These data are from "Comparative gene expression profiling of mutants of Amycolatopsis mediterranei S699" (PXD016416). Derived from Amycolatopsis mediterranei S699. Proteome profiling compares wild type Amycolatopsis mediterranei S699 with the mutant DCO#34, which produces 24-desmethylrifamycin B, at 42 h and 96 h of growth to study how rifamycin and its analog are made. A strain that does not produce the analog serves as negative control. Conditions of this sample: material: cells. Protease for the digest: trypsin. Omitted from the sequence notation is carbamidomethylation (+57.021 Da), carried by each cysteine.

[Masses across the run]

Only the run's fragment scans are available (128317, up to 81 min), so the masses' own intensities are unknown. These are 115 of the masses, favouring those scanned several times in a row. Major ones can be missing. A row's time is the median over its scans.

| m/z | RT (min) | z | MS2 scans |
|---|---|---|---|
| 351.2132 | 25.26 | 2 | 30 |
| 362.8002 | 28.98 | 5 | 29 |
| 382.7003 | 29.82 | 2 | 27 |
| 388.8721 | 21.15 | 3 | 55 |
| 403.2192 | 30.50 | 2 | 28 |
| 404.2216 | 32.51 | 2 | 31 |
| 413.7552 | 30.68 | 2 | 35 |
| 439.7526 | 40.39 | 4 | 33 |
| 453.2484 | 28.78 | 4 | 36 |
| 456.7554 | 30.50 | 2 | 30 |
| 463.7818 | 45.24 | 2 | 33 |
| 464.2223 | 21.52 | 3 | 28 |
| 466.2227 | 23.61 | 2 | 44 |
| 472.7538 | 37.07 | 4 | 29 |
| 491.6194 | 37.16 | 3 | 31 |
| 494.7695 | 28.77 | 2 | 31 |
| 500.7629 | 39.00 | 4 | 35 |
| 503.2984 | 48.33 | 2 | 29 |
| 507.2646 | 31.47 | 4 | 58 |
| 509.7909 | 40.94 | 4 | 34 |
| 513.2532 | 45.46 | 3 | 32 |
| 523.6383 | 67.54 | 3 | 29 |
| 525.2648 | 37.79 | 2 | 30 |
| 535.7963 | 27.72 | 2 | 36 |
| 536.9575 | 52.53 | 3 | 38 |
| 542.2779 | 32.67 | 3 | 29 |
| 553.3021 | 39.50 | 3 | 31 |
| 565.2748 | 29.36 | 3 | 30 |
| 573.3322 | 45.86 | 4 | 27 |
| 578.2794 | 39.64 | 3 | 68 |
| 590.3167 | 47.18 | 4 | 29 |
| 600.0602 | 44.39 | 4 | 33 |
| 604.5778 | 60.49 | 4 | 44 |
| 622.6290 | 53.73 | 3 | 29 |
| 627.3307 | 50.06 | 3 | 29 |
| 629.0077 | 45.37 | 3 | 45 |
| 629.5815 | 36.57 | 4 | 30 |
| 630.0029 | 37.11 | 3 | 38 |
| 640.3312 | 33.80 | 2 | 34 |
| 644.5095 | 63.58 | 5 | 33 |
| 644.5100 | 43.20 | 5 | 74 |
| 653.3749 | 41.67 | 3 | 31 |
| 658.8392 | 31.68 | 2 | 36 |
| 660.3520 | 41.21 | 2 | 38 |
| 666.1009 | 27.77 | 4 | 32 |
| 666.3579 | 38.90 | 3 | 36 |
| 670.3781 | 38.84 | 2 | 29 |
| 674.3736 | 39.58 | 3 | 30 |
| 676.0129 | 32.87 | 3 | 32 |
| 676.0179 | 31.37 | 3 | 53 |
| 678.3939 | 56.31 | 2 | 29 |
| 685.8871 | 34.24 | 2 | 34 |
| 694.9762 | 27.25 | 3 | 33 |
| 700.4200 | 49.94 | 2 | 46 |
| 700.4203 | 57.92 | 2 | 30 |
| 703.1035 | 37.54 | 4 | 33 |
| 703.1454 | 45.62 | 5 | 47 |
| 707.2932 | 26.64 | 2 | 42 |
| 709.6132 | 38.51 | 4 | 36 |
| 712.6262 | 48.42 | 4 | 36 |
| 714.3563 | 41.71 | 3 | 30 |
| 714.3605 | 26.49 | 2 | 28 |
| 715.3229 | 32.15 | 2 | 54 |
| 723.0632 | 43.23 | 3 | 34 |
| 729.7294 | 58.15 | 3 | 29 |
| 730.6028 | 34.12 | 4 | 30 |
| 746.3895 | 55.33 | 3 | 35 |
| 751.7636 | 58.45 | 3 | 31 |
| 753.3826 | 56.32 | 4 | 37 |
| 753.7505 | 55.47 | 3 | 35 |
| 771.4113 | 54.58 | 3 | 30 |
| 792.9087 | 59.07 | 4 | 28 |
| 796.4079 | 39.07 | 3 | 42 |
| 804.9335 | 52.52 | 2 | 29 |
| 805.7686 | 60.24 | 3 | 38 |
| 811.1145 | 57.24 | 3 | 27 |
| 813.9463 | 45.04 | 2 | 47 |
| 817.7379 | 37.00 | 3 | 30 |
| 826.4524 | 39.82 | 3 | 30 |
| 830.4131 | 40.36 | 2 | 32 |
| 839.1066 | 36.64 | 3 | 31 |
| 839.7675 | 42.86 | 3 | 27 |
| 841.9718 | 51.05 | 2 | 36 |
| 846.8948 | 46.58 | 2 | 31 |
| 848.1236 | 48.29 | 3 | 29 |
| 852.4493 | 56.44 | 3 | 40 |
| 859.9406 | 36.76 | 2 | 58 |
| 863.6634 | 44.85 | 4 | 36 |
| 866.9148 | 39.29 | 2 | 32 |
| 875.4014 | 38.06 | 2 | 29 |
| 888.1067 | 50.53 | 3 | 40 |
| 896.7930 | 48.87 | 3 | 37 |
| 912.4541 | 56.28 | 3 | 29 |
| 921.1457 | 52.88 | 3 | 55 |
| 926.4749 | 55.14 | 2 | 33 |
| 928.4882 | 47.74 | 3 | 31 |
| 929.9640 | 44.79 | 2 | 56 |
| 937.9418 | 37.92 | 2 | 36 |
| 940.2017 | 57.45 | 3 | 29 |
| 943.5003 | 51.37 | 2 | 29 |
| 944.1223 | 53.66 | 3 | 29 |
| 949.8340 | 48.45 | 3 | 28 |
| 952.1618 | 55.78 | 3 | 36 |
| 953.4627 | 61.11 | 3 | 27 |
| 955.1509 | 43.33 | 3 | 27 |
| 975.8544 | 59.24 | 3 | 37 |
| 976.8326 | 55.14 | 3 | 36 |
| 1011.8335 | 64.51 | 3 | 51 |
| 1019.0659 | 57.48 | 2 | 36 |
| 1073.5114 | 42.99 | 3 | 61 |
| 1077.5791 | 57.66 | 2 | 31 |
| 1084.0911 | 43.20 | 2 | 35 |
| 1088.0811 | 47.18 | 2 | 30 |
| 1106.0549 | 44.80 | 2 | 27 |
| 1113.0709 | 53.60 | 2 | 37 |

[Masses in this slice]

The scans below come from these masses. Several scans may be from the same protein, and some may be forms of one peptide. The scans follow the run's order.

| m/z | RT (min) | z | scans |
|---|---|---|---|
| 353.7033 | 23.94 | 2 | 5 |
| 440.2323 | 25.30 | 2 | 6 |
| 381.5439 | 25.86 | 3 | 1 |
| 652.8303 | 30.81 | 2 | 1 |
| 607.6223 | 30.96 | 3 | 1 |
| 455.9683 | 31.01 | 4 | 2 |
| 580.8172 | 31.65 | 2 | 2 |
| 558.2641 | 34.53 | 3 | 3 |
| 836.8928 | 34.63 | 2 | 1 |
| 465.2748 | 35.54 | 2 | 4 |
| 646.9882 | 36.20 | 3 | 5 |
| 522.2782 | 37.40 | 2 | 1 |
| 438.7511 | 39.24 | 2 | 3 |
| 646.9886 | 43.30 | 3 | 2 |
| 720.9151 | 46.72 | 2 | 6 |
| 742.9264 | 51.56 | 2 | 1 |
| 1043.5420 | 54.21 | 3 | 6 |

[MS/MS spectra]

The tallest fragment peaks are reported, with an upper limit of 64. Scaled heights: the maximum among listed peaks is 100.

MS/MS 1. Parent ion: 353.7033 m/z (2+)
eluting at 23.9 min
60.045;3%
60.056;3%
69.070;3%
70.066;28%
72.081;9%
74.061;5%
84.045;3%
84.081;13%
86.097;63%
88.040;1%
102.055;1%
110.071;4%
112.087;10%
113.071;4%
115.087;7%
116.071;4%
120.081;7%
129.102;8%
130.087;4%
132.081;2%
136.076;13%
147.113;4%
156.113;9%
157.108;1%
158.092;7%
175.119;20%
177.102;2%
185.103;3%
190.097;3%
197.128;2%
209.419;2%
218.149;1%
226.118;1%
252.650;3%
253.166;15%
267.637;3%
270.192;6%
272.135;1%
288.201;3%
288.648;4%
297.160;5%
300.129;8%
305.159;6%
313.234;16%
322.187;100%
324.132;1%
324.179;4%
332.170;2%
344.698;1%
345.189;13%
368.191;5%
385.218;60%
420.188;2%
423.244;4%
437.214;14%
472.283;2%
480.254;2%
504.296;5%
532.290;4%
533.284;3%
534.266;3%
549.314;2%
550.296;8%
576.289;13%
What each peak is: none
Plausible peptides: unknown

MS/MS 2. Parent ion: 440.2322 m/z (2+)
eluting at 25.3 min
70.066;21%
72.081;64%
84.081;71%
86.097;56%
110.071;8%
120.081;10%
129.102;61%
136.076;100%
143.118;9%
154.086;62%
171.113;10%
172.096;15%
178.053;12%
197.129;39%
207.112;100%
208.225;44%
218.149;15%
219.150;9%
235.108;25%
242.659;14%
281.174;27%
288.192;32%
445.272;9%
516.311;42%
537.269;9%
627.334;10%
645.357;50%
What each peak is:
y2 +AK: 218.149
y5 +GGI: 445.272
y6 +A: 516.311
y7 +E: 645.357
b2 +AY: 235.108
y1-H2O: 129.102
y7-H2O: 627.334
a2: 207.112
internal GI-CO: 143.118
internal GI: 171.113
K-NH3 immonium: 84.081
L/I immonium: 86.097
Y immonium: 136.076
Plausible peptides:
1) AYEAGGIAK, probability 0.99

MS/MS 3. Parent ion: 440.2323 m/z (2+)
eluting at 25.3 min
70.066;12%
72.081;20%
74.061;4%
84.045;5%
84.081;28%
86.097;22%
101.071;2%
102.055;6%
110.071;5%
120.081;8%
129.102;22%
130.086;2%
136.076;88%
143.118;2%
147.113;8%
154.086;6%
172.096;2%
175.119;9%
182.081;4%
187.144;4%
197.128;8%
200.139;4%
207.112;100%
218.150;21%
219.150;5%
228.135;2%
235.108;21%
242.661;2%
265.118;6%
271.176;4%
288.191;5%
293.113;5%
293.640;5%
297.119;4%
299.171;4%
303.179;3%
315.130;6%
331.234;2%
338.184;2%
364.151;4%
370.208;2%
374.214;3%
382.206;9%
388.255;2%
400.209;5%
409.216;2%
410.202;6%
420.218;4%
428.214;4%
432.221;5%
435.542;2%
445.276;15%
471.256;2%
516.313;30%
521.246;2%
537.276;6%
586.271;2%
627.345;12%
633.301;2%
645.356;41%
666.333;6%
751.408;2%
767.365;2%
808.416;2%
The same precursor as scan 2 and at about the same time. Shared peaks include that scan's b2, y2, y5, y6 and y7.
What each peak is:
y1 +K: 147.113
y2 +A: 218.150
y3 +I: 331.234
y4 +G: 388.255
y5 +G: 445.276
y6 +A: 516.313
y7 +E: 645.356
y8 +Y: 808.416
b2 +AY: 235.108
b3 +E: 364.151
y1-H2O: 129.102
y1-NH3: 130.086
y2-H2O: 200.139
y7-H2O: 627.345
a2: 207.112
internal GGI: 228.135
internal YE-CO: 265.118
internal YE: 293.113
internal AGGI: 299.171
internal EAGG: 315.130
E-H2O immonium: 84.045
K-NH3 immonium: 84.081
L/I immonium: 86.097
E immonium: 102.055
Y immonium: 136.076
Plausible peptides:
1) AYEAGGIAK, probability 0.99

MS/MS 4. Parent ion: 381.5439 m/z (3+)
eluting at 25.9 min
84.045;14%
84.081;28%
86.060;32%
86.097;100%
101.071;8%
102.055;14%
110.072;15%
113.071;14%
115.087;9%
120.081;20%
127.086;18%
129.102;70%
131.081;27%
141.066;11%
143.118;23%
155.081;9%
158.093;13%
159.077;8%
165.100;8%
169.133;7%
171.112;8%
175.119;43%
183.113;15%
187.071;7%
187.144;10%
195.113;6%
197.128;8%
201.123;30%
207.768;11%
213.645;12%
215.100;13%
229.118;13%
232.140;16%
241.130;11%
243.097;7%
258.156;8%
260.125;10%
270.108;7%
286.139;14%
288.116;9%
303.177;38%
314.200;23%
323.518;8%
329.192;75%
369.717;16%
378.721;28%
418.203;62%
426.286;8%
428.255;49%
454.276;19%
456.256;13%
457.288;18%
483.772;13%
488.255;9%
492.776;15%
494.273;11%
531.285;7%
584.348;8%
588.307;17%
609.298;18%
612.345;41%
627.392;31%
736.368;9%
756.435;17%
What each peak is:
y1 +R: 175.119
y2 +G: 232.140
y4 +AD: 418.203
y6 +VA: 588.307
b2 +EV: 229.118
b3 +G: 286.139
y1-NH3: 158.093
a1: 102.055
a2: 201.123
E-H2O immonium: 84.045
L/I immonium: 86.097
Plausible peptides:
1) EVGVLGVAADGR, probability 0.55

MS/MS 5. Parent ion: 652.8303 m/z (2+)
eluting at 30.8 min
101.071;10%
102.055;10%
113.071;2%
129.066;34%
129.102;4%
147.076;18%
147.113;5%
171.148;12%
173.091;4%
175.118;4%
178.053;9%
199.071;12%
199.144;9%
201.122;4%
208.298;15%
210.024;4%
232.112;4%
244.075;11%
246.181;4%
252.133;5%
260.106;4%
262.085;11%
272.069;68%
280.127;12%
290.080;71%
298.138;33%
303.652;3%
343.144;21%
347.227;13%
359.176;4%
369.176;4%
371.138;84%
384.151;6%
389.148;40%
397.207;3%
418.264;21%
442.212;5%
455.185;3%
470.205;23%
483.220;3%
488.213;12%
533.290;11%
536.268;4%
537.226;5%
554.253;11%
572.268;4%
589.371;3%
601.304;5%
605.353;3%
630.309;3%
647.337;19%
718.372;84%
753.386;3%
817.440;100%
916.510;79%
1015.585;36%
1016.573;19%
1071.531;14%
What each peak is:
y1 +K: 147.113
y2 +V: 246.181
y3 +T: 347.227
y4 +A: 418.264
y5 +D: 533.290
y6 +N: 647.337
y7 +A: 718.372
y8 +V: 817.440
y9 +V: 916.510
y10 +V: 1015.585
b2 +EC: 290.080
b3 +V: 389.148
b4 +V: 488.213
y1-H2O: 129.102
y6-NH3: 630.309
b2-H2O: 272.069
b3-H2O: 371.138
b4-H2O: 470.205
a1: 102.055
a2: 262.085
internal VV-CO: 171.148
internal AT: 173.091
internal VV: 199.144
internal TV: 201.122
internal CV-CO: 232.112
internal CV: 260.106
internal CVV: 359.176
Plausible peptides:
1) ECVVVANDATVK, probability 0.99

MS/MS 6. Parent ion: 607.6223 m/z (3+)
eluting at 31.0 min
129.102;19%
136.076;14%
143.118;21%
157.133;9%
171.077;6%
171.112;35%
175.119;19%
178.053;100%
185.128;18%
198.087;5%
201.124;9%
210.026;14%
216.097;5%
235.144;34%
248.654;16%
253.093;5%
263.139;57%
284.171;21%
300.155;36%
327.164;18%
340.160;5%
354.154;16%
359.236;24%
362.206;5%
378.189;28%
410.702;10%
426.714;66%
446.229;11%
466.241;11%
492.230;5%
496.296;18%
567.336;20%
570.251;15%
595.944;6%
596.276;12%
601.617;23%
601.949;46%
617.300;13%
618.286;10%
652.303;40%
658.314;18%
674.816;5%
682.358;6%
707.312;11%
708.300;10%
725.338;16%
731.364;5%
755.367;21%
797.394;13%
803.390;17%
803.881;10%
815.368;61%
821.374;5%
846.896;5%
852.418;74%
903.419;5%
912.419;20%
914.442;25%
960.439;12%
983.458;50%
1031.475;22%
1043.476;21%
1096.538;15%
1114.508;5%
What each peak is:
y1 +R: 175.119
y3 +AL: 359.236
y4 +H: 496.296
y4^2+: 248.654
y5 +A: 567.336
y5^2+: 284.171
y6 +D: 682.358
y7 +D: 797.394
y8 +D: 912.419
y9 +A: 983.458
y9^2+: 492.230
y10 +L: 1096.538
y11^2+ +H: 617.300
y12^2+ +D: 674.816
y13^2+ +T: 725.338
y15^2+ +GV: 803.390
y16^2+ +S: 846.896
b2 +QS: 216.097
b11^2+: 570.251
b2-H2O: 198.087
b7-H2O: 707.312
b7-NH3: 708.300
b7-H2O^2+: 354.154
b8-NH3: 821.374
b8-H2O^2+: 410.702
b16-NH3^2+: 815.368
precursor-H2O^3+: 601.617
precursor-NH3^3+: 601.949
Plausible peptides:
1) QSGVTDHLADDDAHALR, probability 0.99
Probably mixed in: VAEVYGEYQR, charge 2, m/z 607.29; its peaks: b2 171.112, b3 300.155, y3 466.241, y5 652.303, y8 1043.476, y9 1114.508

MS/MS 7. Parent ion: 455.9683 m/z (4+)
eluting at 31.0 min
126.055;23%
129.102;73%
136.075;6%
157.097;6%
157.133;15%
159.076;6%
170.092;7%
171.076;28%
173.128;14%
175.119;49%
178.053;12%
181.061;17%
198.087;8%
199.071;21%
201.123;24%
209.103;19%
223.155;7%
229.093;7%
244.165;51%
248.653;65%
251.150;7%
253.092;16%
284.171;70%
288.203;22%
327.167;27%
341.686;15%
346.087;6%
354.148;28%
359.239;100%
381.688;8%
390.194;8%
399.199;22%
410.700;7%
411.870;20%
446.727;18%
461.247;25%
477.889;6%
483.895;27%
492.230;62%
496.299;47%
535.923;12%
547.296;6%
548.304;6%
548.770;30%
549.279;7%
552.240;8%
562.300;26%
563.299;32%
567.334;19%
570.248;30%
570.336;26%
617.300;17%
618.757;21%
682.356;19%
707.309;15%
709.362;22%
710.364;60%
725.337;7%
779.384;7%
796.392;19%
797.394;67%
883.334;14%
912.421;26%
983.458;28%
The same neutral mass as scan 6, in a different charge state and at about the same time. Shared peaks include that scan's y5^2+, y6, y7, y8, y9, y9^2+, y11^2+ and y13^2+.
What each peak is:
y1 +R: 175.119
y2 +L: 288.203
y3 +A: 359.239
y4 +H: 496.299
y4^2+: 248.653
y5 +A: 567.334
y5^2+: 284.171
y6 +D: 682.356
y6^2+: 341.686
y7 +D: 797.394
y7^2+: 399.199
y8 +D: 912.421
y9 +A: 983.458
y9^2+: 492.230
y10^2+ +L: 548.770
y11^2+ +H: 617.300
y11^3+: 411.870
y13^2+ +TD: 725.337
y13^3+: 483.895
y15^3+ +GV: 535.923
b11^2+: 570.248
y7-H2O: 779.384
y7-H2O^2+: 390.194
b2-H2O: 198.087
b2-NH3: 199.071
b7-H2O: 707.309
b8-H2O^2+: 410.700
b12-H2O^2+: 618.757
internal GV-CO: 129.102
internal GV: 157.097
internal VT-CO: 173.128
internal VT: 201.123
internal AH: 209.103
internal HL-CO: 223.155
internal HL: 251.150
internal DH: 253.092
internal DDD: 346.087
Plausible peptides:
1) QSGVTDHLADDDAHALR, probability 0.99

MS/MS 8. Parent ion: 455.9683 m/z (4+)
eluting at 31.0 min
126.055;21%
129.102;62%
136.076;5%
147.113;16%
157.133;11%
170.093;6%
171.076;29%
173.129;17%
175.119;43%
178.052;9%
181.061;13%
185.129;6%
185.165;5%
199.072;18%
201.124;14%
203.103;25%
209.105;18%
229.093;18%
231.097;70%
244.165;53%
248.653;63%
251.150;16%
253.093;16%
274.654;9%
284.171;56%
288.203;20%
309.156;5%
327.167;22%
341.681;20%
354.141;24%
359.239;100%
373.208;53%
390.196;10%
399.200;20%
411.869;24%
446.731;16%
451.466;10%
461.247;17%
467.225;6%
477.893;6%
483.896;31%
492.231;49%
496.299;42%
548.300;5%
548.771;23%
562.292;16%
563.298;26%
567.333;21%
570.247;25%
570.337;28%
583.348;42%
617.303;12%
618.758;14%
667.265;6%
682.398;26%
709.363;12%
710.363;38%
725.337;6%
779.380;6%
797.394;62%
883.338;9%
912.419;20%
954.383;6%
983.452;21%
The same precursor as scan 7 and at about the same time. Recurring here: that scan's y8, y9, y9^2+, y10^2+, y11^2+, y11^3+, y13^2+ and y13^3+.
What each peak is:
y1 +R: 175.119
y2 +L: 288.203
y3 +A: 359.239
y4 +H: 496.299
y4^2+: 248.653
y5 +A: 567.333
y5^2+: 284.171
y6^2+ +D: 341.681
y7 +D: 797.394
y7^2+: 399.200
y8 +D: 912.419
y9 +A: 983.452
y9^2+: 492.231
y10^2+ +L: 548.771
y11^2+ +H: 617.303
y11^3+: 411.869
y13^2+ +TD: 725.337
y13^3+: 483.896
b11^2+: 570.247
y7-H2O: 779.380
y7-H2O^2+: 390.196
b2-NH3: 199.072
b12-H2O^2+: 618.758
precursor-H2O^4+: 451.466
internal LA-CO: 157.133
internal VT-CO: 173.129
internal LA: 185.129
internal VT: 201.124
internal AH: 209.105
internal HL: 251.150
internal DH: 253.093
internal TDH: 354.141
internal TDHL: 467.225
Plausible peptides:
1) QSGVTDHLADDDAHALR, probability 0.99

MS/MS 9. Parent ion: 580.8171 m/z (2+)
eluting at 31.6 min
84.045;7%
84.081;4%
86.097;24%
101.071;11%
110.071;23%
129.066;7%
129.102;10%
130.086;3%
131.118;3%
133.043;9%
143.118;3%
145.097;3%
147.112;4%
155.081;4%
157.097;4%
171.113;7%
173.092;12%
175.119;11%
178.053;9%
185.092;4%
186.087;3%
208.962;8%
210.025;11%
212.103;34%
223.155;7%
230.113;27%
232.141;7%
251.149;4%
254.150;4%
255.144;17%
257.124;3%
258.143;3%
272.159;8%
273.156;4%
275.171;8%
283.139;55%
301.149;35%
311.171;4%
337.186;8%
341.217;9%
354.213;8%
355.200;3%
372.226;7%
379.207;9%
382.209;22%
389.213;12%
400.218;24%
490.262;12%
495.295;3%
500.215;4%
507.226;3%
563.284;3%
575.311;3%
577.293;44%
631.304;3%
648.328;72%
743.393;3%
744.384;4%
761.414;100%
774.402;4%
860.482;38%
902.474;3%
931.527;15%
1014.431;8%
What each peak is:
y1 +K: 147.112
y2 +Q: 275.171
y3 +N: 389.213
y4 +T: 490.262
y5 +S: 577.293
y6 +A: 648.328
y7 +I: 761.414
y8 +V: 860.482
y9 +A: 931.527
b2 +GA: 129.066
b3 +T: 230.113
b4 +A: 301.149
b5 +V: 400.218
y1-H2O: 129.102
y1-NH3: 130.086
y2-NH3: 258.143
y6-NH3: 631.304
y7-NH3: 744.384
b3-H2O: 212.103
b4-H2O: 283.139
b5-H2O: 382.209
b6-H2O: 495.295
a2: 101.071
a4: 273.156
a5: 372.226
internal AV-CO: 143.118
internal AT-CO: 145.097
internal AT-H2O: 155.081
internal AV: 171.113
internal AT: 173.092
internal TAV-H2O: 254.150
internal TAV: 272.159
Q-NH3 immonium: 84.045
K-NH3 immonium: 84.081
L/I immonium: 86.097
Plausible peptides:
1) GATAVIASTNQK, probability 0.99

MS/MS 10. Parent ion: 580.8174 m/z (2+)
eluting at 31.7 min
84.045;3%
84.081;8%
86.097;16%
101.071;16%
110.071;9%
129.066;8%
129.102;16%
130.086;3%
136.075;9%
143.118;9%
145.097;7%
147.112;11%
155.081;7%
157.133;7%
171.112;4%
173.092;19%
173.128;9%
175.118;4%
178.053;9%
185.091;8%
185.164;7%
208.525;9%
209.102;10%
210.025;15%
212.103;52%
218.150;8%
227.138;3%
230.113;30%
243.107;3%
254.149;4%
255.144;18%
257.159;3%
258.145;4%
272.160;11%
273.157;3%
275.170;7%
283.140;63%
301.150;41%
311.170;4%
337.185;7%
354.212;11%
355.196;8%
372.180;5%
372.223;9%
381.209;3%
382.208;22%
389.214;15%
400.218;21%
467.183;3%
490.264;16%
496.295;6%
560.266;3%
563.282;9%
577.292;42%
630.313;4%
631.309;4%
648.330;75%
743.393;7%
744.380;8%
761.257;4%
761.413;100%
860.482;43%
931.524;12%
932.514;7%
The same precursor as scan 9 and at about the same time. Recurring here: scan 9's y2, y3, y4, y5, y6, y7, y8 and y9.
What each peak is:
y1 +K: 147.112
y2 +Q: 275.170
y3 +N: 389.214
y4 +T: 490.264
y5 +S: 577.292
y6 +A: 648.330
y7 +I: 761.413
y7^2+: 381.209
y8 +V: 860.482
y9 +A: 931.524
b2 +GA: 129.066
b3 +T: 230.113
b4 +A: 301.150
b5 +V: 400.218
y1-H2O: 129.102
y1-NH3: 130.086
y2-H2O: 257.159
y2-NH3: 258.145
y5-NH3: 560.266
y6-H2O: 630.313
y6-NH3: 631.309
y7-NH3: 744.380
b3-H2O: 212.103
b4-H2O: 283.140
b5-H2O: 382.208
a2: 101.071
a4: 273.157
a5: 372.223
internal AV-CO: 143.118
internal AT-CO: 145.097
internal AT-H2O: 155.081
internal AV: 171.112
internal AT: 173.092
internal NQ: 243.107
internal TAV-H2O: 254.149
internal TAV: 272.160
Q-NH3 immonium: 84.045
K-NH3 immonium: 84.081
L/I immonium: 86.097
Plausible peptides:
1) GATAVIASTNQK, probability 0.99

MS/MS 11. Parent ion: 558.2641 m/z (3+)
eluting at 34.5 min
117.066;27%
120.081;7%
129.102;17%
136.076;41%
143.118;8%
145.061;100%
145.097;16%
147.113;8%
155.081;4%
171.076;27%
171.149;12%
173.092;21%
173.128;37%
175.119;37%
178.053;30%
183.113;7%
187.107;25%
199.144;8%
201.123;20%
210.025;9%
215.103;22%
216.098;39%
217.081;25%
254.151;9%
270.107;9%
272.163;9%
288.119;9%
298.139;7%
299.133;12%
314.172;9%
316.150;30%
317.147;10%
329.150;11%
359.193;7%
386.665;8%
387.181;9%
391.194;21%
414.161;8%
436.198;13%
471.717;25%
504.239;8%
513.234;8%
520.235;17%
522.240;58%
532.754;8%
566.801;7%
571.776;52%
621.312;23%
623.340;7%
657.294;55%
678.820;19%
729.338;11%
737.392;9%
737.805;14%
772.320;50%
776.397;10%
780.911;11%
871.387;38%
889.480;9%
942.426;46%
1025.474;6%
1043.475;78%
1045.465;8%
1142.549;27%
What each peak is:
y1 +R: 175.119
y3 +SE: 391.194
y4 +E: 520.235
y5 +H: 657.294
y5^2+: 329.150
y6 +D: 772.320
y6^2+: 386.665
y7 +V: 871.387
y7^2+: 436.198
y8 +A: 942.426
y8^2+: 471.717
y9 +T: 1043.475
y9^2+: 522.240
y10 +V: 1142.549
y10^2+: 571.776
y11^2+ +V: 621.312
y12^2+ +D: 678.820
y13^2+ +T: 729.338
b2 +SG: 145.061
b3 +A: 216.098
b4 +T: 317.147
y9-H2O: 1025.474
b4-H2O: 299.133
b5-H2O: 414.161
b6-H2O: 513.234
a2: 117.066
internal AT-CO: 145.097
internal AT-H2O: 155.081
internal VV-CO: 171.149
internal AT: 173.092
internal VT-CO: 173.128
internal VT-H2O: 183.113
internal DV-CO: 187.107
internal VV: 199.144
internal VT: 201.123
internal DV: 215.103
internal TD: 217.081
internal ATD-H2O: 270.107
internal ATD: 288.119
internal TDV-H2O: 298.139
internal DVV: 314.172
internal TDV: 316.150
Plausible peptides:
1) SGATDVVTAVDHESER, probability 0.99

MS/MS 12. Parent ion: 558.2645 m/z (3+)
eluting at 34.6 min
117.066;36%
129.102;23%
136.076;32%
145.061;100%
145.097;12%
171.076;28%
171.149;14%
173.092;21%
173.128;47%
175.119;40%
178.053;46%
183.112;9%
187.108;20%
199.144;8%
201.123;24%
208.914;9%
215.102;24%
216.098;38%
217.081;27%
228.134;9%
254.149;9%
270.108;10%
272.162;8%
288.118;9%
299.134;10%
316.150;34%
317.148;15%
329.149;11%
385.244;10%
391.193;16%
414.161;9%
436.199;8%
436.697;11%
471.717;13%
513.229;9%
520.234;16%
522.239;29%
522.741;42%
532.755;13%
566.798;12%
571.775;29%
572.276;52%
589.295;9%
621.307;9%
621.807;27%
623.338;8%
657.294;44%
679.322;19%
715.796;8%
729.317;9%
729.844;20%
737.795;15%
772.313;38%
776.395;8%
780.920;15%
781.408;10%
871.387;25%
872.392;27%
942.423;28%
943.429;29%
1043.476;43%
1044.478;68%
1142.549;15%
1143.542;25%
The same precursor as scan 11 and at about the same time. The peaks in common include scan 11's y7^2+, y8, y8^2+, y9, y9^2+, y10, y10^2+ and y11^2+.
What each peak is:
y1 +R: 175.119
y3 +SE: 391.193
y4 +E: 520.234
y5 +H: 657.294
y5^2+: 329.149
y6 +D: 772.313
y7 +V: 871.387
y7^2+: 436.199
y8 +A: 942.423
y8^2+: 471.717
y9 +T: 1043.476
y9^2+: 522.239
y10 +V: 1142.549
y10^2+: 571.775
y11^2+ +V: 621.307
b2 +SG: 145.061
b3 +A: 216.098
b4 +T: 317.148
b4-H2O: 299.134
b5-H2O: 414.161
b6-H2O: 513.229
a2: 117.066
internal AT-CO: 145.097
internal VV-CO: 171.149
internal AT: 173.092
internal VT-CO: 173.128
internal VT-H2O: 183.112
internal DV-CO: 187.108
internal VV: 199.144
internal VT: 201.123
internal DV: 215.102
internal TD: 217.081
internal VTA-H2O: 254.149
internal ATD-H2O: 270.108
internal VTA: 272.162
internal ATD: 288.118
internal TDV: 316.150
y7 isotope: 872.392
y8 isotope: 943.429
Plausible peptides:
1) SGATDVVTAVDHESER, probability 0.99

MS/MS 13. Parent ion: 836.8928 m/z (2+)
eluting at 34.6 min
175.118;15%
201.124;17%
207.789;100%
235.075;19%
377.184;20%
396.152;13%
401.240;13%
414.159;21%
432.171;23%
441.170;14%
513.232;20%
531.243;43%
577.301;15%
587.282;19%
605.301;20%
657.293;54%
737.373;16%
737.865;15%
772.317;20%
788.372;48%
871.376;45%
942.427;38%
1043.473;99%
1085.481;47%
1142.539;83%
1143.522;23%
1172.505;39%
Same neutral mass as scan 11, at another charge and at about the same time. The peaks in common include scan 11's y1, y5, y6, y8, y9 and y10.
What each peak is:
y1 +R: 175.118
y5: 657.293
y6 +D: 772.317
y8 +AV: 942.427
y9 +T: 1043.473
y10 +V: 1142.539
b5: 432.171
b6 +V: 531.243
b5-H2O: 414.159
b6-H2O: 513.232
internal VT: 201.124
Plausible peptides:
1) SGATDVVTAVDHESER, probability 0.99

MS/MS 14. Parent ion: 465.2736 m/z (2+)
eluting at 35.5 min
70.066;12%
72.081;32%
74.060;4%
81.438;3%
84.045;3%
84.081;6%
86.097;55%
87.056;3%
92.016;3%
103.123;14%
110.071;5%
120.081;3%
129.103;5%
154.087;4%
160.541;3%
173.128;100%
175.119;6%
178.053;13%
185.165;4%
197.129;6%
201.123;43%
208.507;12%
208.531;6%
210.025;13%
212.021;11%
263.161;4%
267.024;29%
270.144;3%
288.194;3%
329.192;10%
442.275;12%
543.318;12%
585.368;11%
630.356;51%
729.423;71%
What each peak is:
y1 +R: 175.119
y3 +GP: 329.192
y4 +L: 442.275
y5 +T: 543.318
y6 +S: 630.356
y7 +V: 729.423
b2 +SI: 201.123
y5-H2O^2+: 263.161
a2: 173.128
P immonium: 70.066
V immonium: 72.081
T immonium: 74.060
L/I immonium: 86.097
Plausible peptides:
1) SIVSTLGPR, probability 0.99

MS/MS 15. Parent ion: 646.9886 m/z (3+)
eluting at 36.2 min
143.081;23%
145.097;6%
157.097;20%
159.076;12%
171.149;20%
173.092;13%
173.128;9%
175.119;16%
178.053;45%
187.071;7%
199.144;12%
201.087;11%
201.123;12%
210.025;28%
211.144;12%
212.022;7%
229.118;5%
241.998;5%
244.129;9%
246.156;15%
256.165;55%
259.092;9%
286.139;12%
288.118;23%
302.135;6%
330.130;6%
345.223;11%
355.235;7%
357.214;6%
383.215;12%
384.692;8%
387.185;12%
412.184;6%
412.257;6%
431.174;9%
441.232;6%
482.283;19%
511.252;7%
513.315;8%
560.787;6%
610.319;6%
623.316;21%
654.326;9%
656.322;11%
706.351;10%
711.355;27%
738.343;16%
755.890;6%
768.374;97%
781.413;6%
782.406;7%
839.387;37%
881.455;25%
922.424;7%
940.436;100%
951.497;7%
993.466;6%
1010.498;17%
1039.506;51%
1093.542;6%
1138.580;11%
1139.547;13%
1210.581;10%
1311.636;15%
What each peak is:
y1 +R: 175.119
y2 +A: 246.156
y3 +H: 383.215
y4 +V: 482.283
y6 +GD: 654.326
y7 +G: 711.355
y8 +G: 768.374
y8^2+: 384.692
y9 +L: 881.455
y9^2+: 441.232
y10 +E: 1010.498
y11 +E: 1139.547
y12 +A: 1210.581
y13 +T: 1311.636
y13^2+: 656.322
b2 +AA: 143.081
b3 +T: 244.129
y10-NH3: 993.466
b5-H2O: 412.184
b6-H2O: 511.252
b7-H2O: 610.319
b9-H2O: 782.406
internal GEV: 286.139
internal TGE: 288.118
internal TAE: 302.135
internal AEE: 330.130
internal TGEV: 387.185
internal TAEE: 431.174
Plausible peptides:
1) AATGEVVTAEELGGGDVHAR, probability 0.99
Probably mixed in: GVVVTTDYDVAR, charge 2, m/z 647.84; its peaks: b2 157.097, b3 256.165, y3 345.223, b4 355.235, y5 623.316, y6 738.343, y7 839.387, y8 940.436, y9 1039.506, y10 1138.580

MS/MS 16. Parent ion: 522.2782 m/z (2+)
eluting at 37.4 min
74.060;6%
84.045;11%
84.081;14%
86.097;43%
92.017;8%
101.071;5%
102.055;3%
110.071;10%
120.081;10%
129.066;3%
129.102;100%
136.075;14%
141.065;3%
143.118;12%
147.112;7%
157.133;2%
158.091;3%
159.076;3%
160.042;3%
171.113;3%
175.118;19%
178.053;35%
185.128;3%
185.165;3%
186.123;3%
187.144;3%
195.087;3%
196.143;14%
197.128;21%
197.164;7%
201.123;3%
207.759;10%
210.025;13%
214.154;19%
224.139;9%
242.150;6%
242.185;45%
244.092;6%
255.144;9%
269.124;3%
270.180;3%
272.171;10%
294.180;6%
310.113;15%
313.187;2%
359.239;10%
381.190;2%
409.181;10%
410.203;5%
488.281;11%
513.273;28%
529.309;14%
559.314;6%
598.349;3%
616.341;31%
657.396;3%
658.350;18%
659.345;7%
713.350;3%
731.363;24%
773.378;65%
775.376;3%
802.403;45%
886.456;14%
What each peak is:
y1 +R: 175.118
y3 +AL: 359.239
y4 +E: 488.281
y5 +A: 559.314
y6 +G: 616.341
y7 +D: 731.363
y8 +A: 802.403
b2 +QL: 242.150
b3 +A: 313.187
y1-NH3: 158.091
y7-H2O: 713.350
b2-H2O: 224.139
b4-H2O: 410.203
a1: 101.071
a2: 214.154
precursor-H2O^2+: 513.273
internal ADG: 244.092
E-H2O immonium: 84.045
L/I immonium: 86.097
E immonium: 102.055
Plausible peptides:
1) QLADGAEALR, probability 0.99

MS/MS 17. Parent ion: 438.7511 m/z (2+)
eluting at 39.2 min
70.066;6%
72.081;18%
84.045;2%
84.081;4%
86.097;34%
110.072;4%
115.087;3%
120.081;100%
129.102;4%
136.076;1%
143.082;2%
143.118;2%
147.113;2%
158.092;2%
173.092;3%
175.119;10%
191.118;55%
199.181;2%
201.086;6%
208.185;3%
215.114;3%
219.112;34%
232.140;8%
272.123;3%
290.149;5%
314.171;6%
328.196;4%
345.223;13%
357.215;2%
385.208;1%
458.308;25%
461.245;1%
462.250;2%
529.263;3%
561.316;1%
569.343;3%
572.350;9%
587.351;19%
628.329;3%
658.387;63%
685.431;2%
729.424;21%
What each peak is:
y1 +R: 175.119
y2 +G: 232.140
y3 +L: 345.223
y4 +L: 458.308
y5 +E: 587.351
y6 +A: 658.387
y7 +A: 729.424
b2 +FA: 219.112
b3 +A: 290.149
y1-NH3: 158.092
y2-NH3: 215.114
y3-NH3: 328.196
y5-H2O: 569.343
a2: 191.118
internal AA-CO: 115.087
internal AA: 143.082
internal AE-CO: 173.092
internal AE: 201.086
internal AAE: 272.123
internal AEL: 314.171
internal AAEL: 385.208
E-H2O immonium: 84.045
L/I immonium: 86.097
F immonium: 120.081
Plausible peptides:
1) FAAELLGR, probability 0.99

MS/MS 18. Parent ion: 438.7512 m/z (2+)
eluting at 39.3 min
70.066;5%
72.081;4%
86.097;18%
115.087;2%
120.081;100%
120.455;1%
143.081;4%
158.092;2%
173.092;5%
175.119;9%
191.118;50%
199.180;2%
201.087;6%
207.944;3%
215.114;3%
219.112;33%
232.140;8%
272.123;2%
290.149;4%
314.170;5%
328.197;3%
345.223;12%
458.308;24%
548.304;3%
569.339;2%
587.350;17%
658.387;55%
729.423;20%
Same precursor as scan 17 and at about the same time. Recurring here: scan 17's b3, y1, y2, y3, y4, y5, y6 and y7.
What each peak is:
y1 +R: 175.119
y2 +G: 232.140
y3 +L: 345.223
y4 +L: 458.308
y5 +E: 587.350
y6 +A: 658.387
y7 +A: 729.423
b2 +FA: 219.112
b3 +A: 290.149
y1-NH3: 158.092
y2-NH3: 215.114
y3-NH3: 328.197
y5-H2O: 569.339
a2: 191.118
internal AA-CO: 115.087
internal AA: 143.081
internal AE-CO: 173.092
internal AE: 201.087
internal AAE: 272.123
internal AEL: 314.170
L/I immonium: 86.097
F immonium: 120.081
Plausible peptides:
1) FAAELLGR, probability 0.99

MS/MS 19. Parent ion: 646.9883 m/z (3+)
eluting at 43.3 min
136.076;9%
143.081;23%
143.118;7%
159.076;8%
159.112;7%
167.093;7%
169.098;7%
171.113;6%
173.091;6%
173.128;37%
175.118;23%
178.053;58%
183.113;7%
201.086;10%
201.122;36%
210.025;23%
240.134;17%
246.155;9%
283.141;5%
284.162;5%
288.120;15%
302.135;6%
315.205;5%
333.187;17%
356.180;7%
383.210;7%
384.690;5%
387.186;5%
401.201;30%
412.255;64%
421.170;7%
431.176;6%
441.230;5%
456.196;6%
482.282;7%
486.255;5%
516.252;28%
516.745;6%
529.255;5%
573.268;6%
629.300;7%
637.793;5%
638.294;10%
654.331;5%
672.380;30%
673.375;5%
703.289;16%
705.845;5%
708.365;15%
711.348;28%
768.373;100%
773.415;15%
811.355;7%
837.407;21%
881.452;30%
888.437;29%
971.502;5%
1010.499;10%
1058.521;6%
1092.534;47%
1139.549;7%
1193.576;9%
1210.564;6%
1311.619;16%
Same precursor as scan 15, but 7 min later. Recurring here: that scan's y8, y8^2+, y9, y9^2+, y10, y11, y12 and y13.
What each peak is:
y1 +R: 175.118
y2 +A: 246.155
y3 +H: 383.210
y4 +V: 482.282
y6 +GD: 654.331
y7 +G: 711.348
y7^2+: 356.180
y8 +G: 768.373
y8^2+: 384.690
y9 +L: 881.452
y9^2+: 441.230
y10 +E: 1010.499
y11 +E: 1139.549
y12 +A: 1210.564
y13 +T: 1311.619
y14^2+ +V: 705.845
b2 +AA: 143.081
b6: 529.255
b4-H2O: 283.141
internal TGE: 288.120
internal TAE: 302.135
internal TGEV: 387.186
internal VTAE: 401.201
internal TAEE: 431.176
Plausible peptides:
1) AATGEVVTAEELGGGDVHAR, probability 0.99

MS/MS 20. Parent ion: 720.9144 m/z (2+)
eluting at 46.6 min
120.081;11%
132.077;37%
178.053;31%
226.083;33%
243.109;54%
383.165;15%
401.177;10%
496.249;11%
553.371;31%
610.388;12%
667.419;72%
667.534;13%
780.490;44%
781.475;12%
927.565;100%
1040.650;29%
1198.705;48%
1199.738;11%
What each peak is:
y5: 553.371
y6 +G: 610.388
y7 +G: 667.419
y8 +L: 780.490
y9 +F: 927.565
y10 +I: 1040.650
y12 +GT: 1198.705
b2 +NQ: 243.109
b4 +GT: 401.177
b2-NH3: 226.083
b4-H2O: 383.165
b5-H2O: 496.249
F immonium: 120.081
Plausible peptides:
1) NQGTIFLGGPPLVK, probability 0.99

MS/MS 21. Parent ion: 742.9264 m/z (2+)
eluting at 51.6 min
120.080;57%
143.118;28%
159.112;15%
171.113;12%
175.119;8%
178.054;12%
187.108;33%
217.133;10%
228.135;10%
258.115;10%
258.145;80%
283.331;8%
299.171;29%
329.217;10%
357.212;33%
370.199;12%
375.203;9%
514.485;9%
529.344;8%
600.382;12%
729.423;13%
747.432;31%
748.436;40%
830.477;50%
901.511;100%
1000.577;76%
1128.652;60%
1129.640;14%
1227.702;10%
What each peak is:
y1 +R: 175.119
y5: 529.344
y6 +A: 600.382
y7 +E: 729.423
y8 +T: 830.477
y9 +A: 901.511
y10 +V: 1000.577
y12 +VQ: 1227.702
b2 +SV: 187.108
b3 +A: 258.145
b4 +V: 357.212
a2: 159.112
a4: 329.217
internal VA-CO: 143.118
internal VA: 171.113
internal VQ: 228.135
internal AVQ: 299.171
Plausible peptides:
1) SVAVQVATEAAALVR, probability 0.99

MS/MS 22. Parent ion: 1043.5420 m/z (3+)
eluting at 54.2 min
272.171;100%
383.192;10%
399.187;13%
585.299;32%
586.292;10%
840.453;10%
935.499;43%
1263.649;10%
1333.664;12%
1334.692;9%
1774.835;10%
What each peak is:
y2 +PR: 272.171
y5 +PTD: 585.299
y8 +GVV: 840.453
b8: 935.499
b12: 1333.664
b24-H2O^2+: 1263.649
internal PAVD: 383.192
internal PTEA: 399.187
Plausible peptides:
1) APRPWDVLPTEAPAVDPAELYGVVPTDPR, probability 0.60

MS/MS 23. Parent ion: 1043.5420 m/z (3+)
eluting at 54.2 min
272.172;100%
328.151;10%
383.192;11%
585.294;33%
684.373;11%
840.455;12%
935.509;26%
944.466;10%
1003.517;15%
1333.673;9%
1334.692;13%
What each peak is:
y2 +PR: 272.172
y5 +PTD: 585.294
y6 +V: 684.373
y8 +GV: 840.455
y9 +Y: 1003.517
b8: 935.509
b12: 1333.673
internal PTE: 328.151
internal PAVD: 383.192
Plausible peptides:
1) APRPWDVLPTEAPAVDPAELYGVVPTDPR, probability 0.90

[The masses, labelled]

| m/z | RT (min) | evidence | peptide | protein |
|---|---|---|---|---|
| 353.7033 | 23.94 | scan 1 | not assigned | - |
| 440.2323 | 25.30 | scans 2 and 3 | AYEAGGIAK | Acetyl/propionyl-CoA carboxylase, carboxyltransferase subunit (A0A9R0P5M5) |
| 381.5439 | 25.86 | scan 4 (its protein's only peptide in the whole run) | EVGVLGVAADGR (uncertain) | Strictosidine synthase (A0A9R0UC76), if the peptide is right (rests on one peptide) |
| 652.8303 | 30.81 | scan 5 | ECVVVANDATVK | Acetyl/propionyl-CoA carboxylase, carboxyltransferase subunit (A0A9R0P5M5) |
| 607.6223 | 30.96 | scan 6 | QSGVTDHLADDDAHALR | Acetyl/propionyl-CoA carboxylase, carboxyltransferase subunit (A0A9R0P5M5) |
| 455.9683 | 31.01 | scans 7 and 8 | QSGVTDHLADDDAHALR | Acetyl/propionyl-CoA carboxylase, carboxyltransferase subunit (A0A9R0P5M5) |
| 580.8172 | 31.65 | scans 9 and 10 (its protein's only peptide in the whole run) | GATAVIASTNQK | DUF2020 domain-containing protein (A0A9R0NQ27) (rests on one peptide) |
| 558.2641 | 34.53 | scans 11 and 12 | SGATDVVTAVDHESER | Inositol-1-monophosphatase (A0A9R0NUZ5) |
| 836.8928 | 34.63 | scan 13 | SGATDVVTAVDHESER | Inositol-1-monophosphatase (A0A9R0NUZ5) |
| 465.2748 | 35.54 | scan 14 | SIVSTLGPR | Acetyl/propionyl-CoA carboxylase, carboxyltransferase subunit (A0A9R0P5M5) |
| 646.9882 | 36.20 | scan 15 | AATGEVVTAEELGGGDVHAR | Acetyl/propionyl-CoA carboxylase, carboxyltransferase subunit (A0A9R0P5M5) |
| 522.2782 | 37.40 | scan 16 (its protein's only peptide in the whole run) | QLADGAEALR | Excreted virulence factor EspC, type VII ESX diderm (A0A9R0NRC0) (rests on one peptide) |
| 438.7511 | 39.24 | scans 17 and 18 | FAAELLGR | Inositol-1-monophosphatase (A0A9R0NUZ5) |
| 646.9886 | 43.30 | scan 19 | AATGEVVTAEELGGGDVHAR | Acetyl/propionyl-CoA carboxylase, carboxyltransferase subunit (A0A9R0P5M5) |
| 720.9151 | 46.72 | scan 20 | NQGTIFLGGPPLVK | Acetyl/propionyl-CoA carboxylase, carboxyltransferase subunit (A0A9R0P5M5) |
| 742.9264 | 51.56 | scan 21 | SVAVQVATEAAALVR | Inositol-1-monophosphatase (A0A9R0NUZ5) |
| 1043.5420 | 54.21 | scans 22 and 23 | APRPWDVLPTEAPAVDPAELYGVVPTDPR | Acetyl/propionyl-CoA carboxylase, carboxyltransferase subunit (A0A9R0P5M5) |

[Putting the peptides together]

- Scans 2, 3, 5, 6, 7, 8, 14, 15, 19, 20 and 23: 7 peptides of Acetyl/propionyl-CoA carboxylase, carboxyltransferase subunit (RAM_40720, A0A9R0P5M5). These scans cover residues 104-115, 209-259, 263-300 and 386-394 of its 537 residues. Scan 22 may belong here too.
- Scans 11, 12, 13, 17, 18 and 21: 3 peptides of Inositol-1-monophosphatase (RAM_13225, A0A9R0NUZ5). These scans cover residues 13-27, 45-60 and 179-186 of its 272 residues.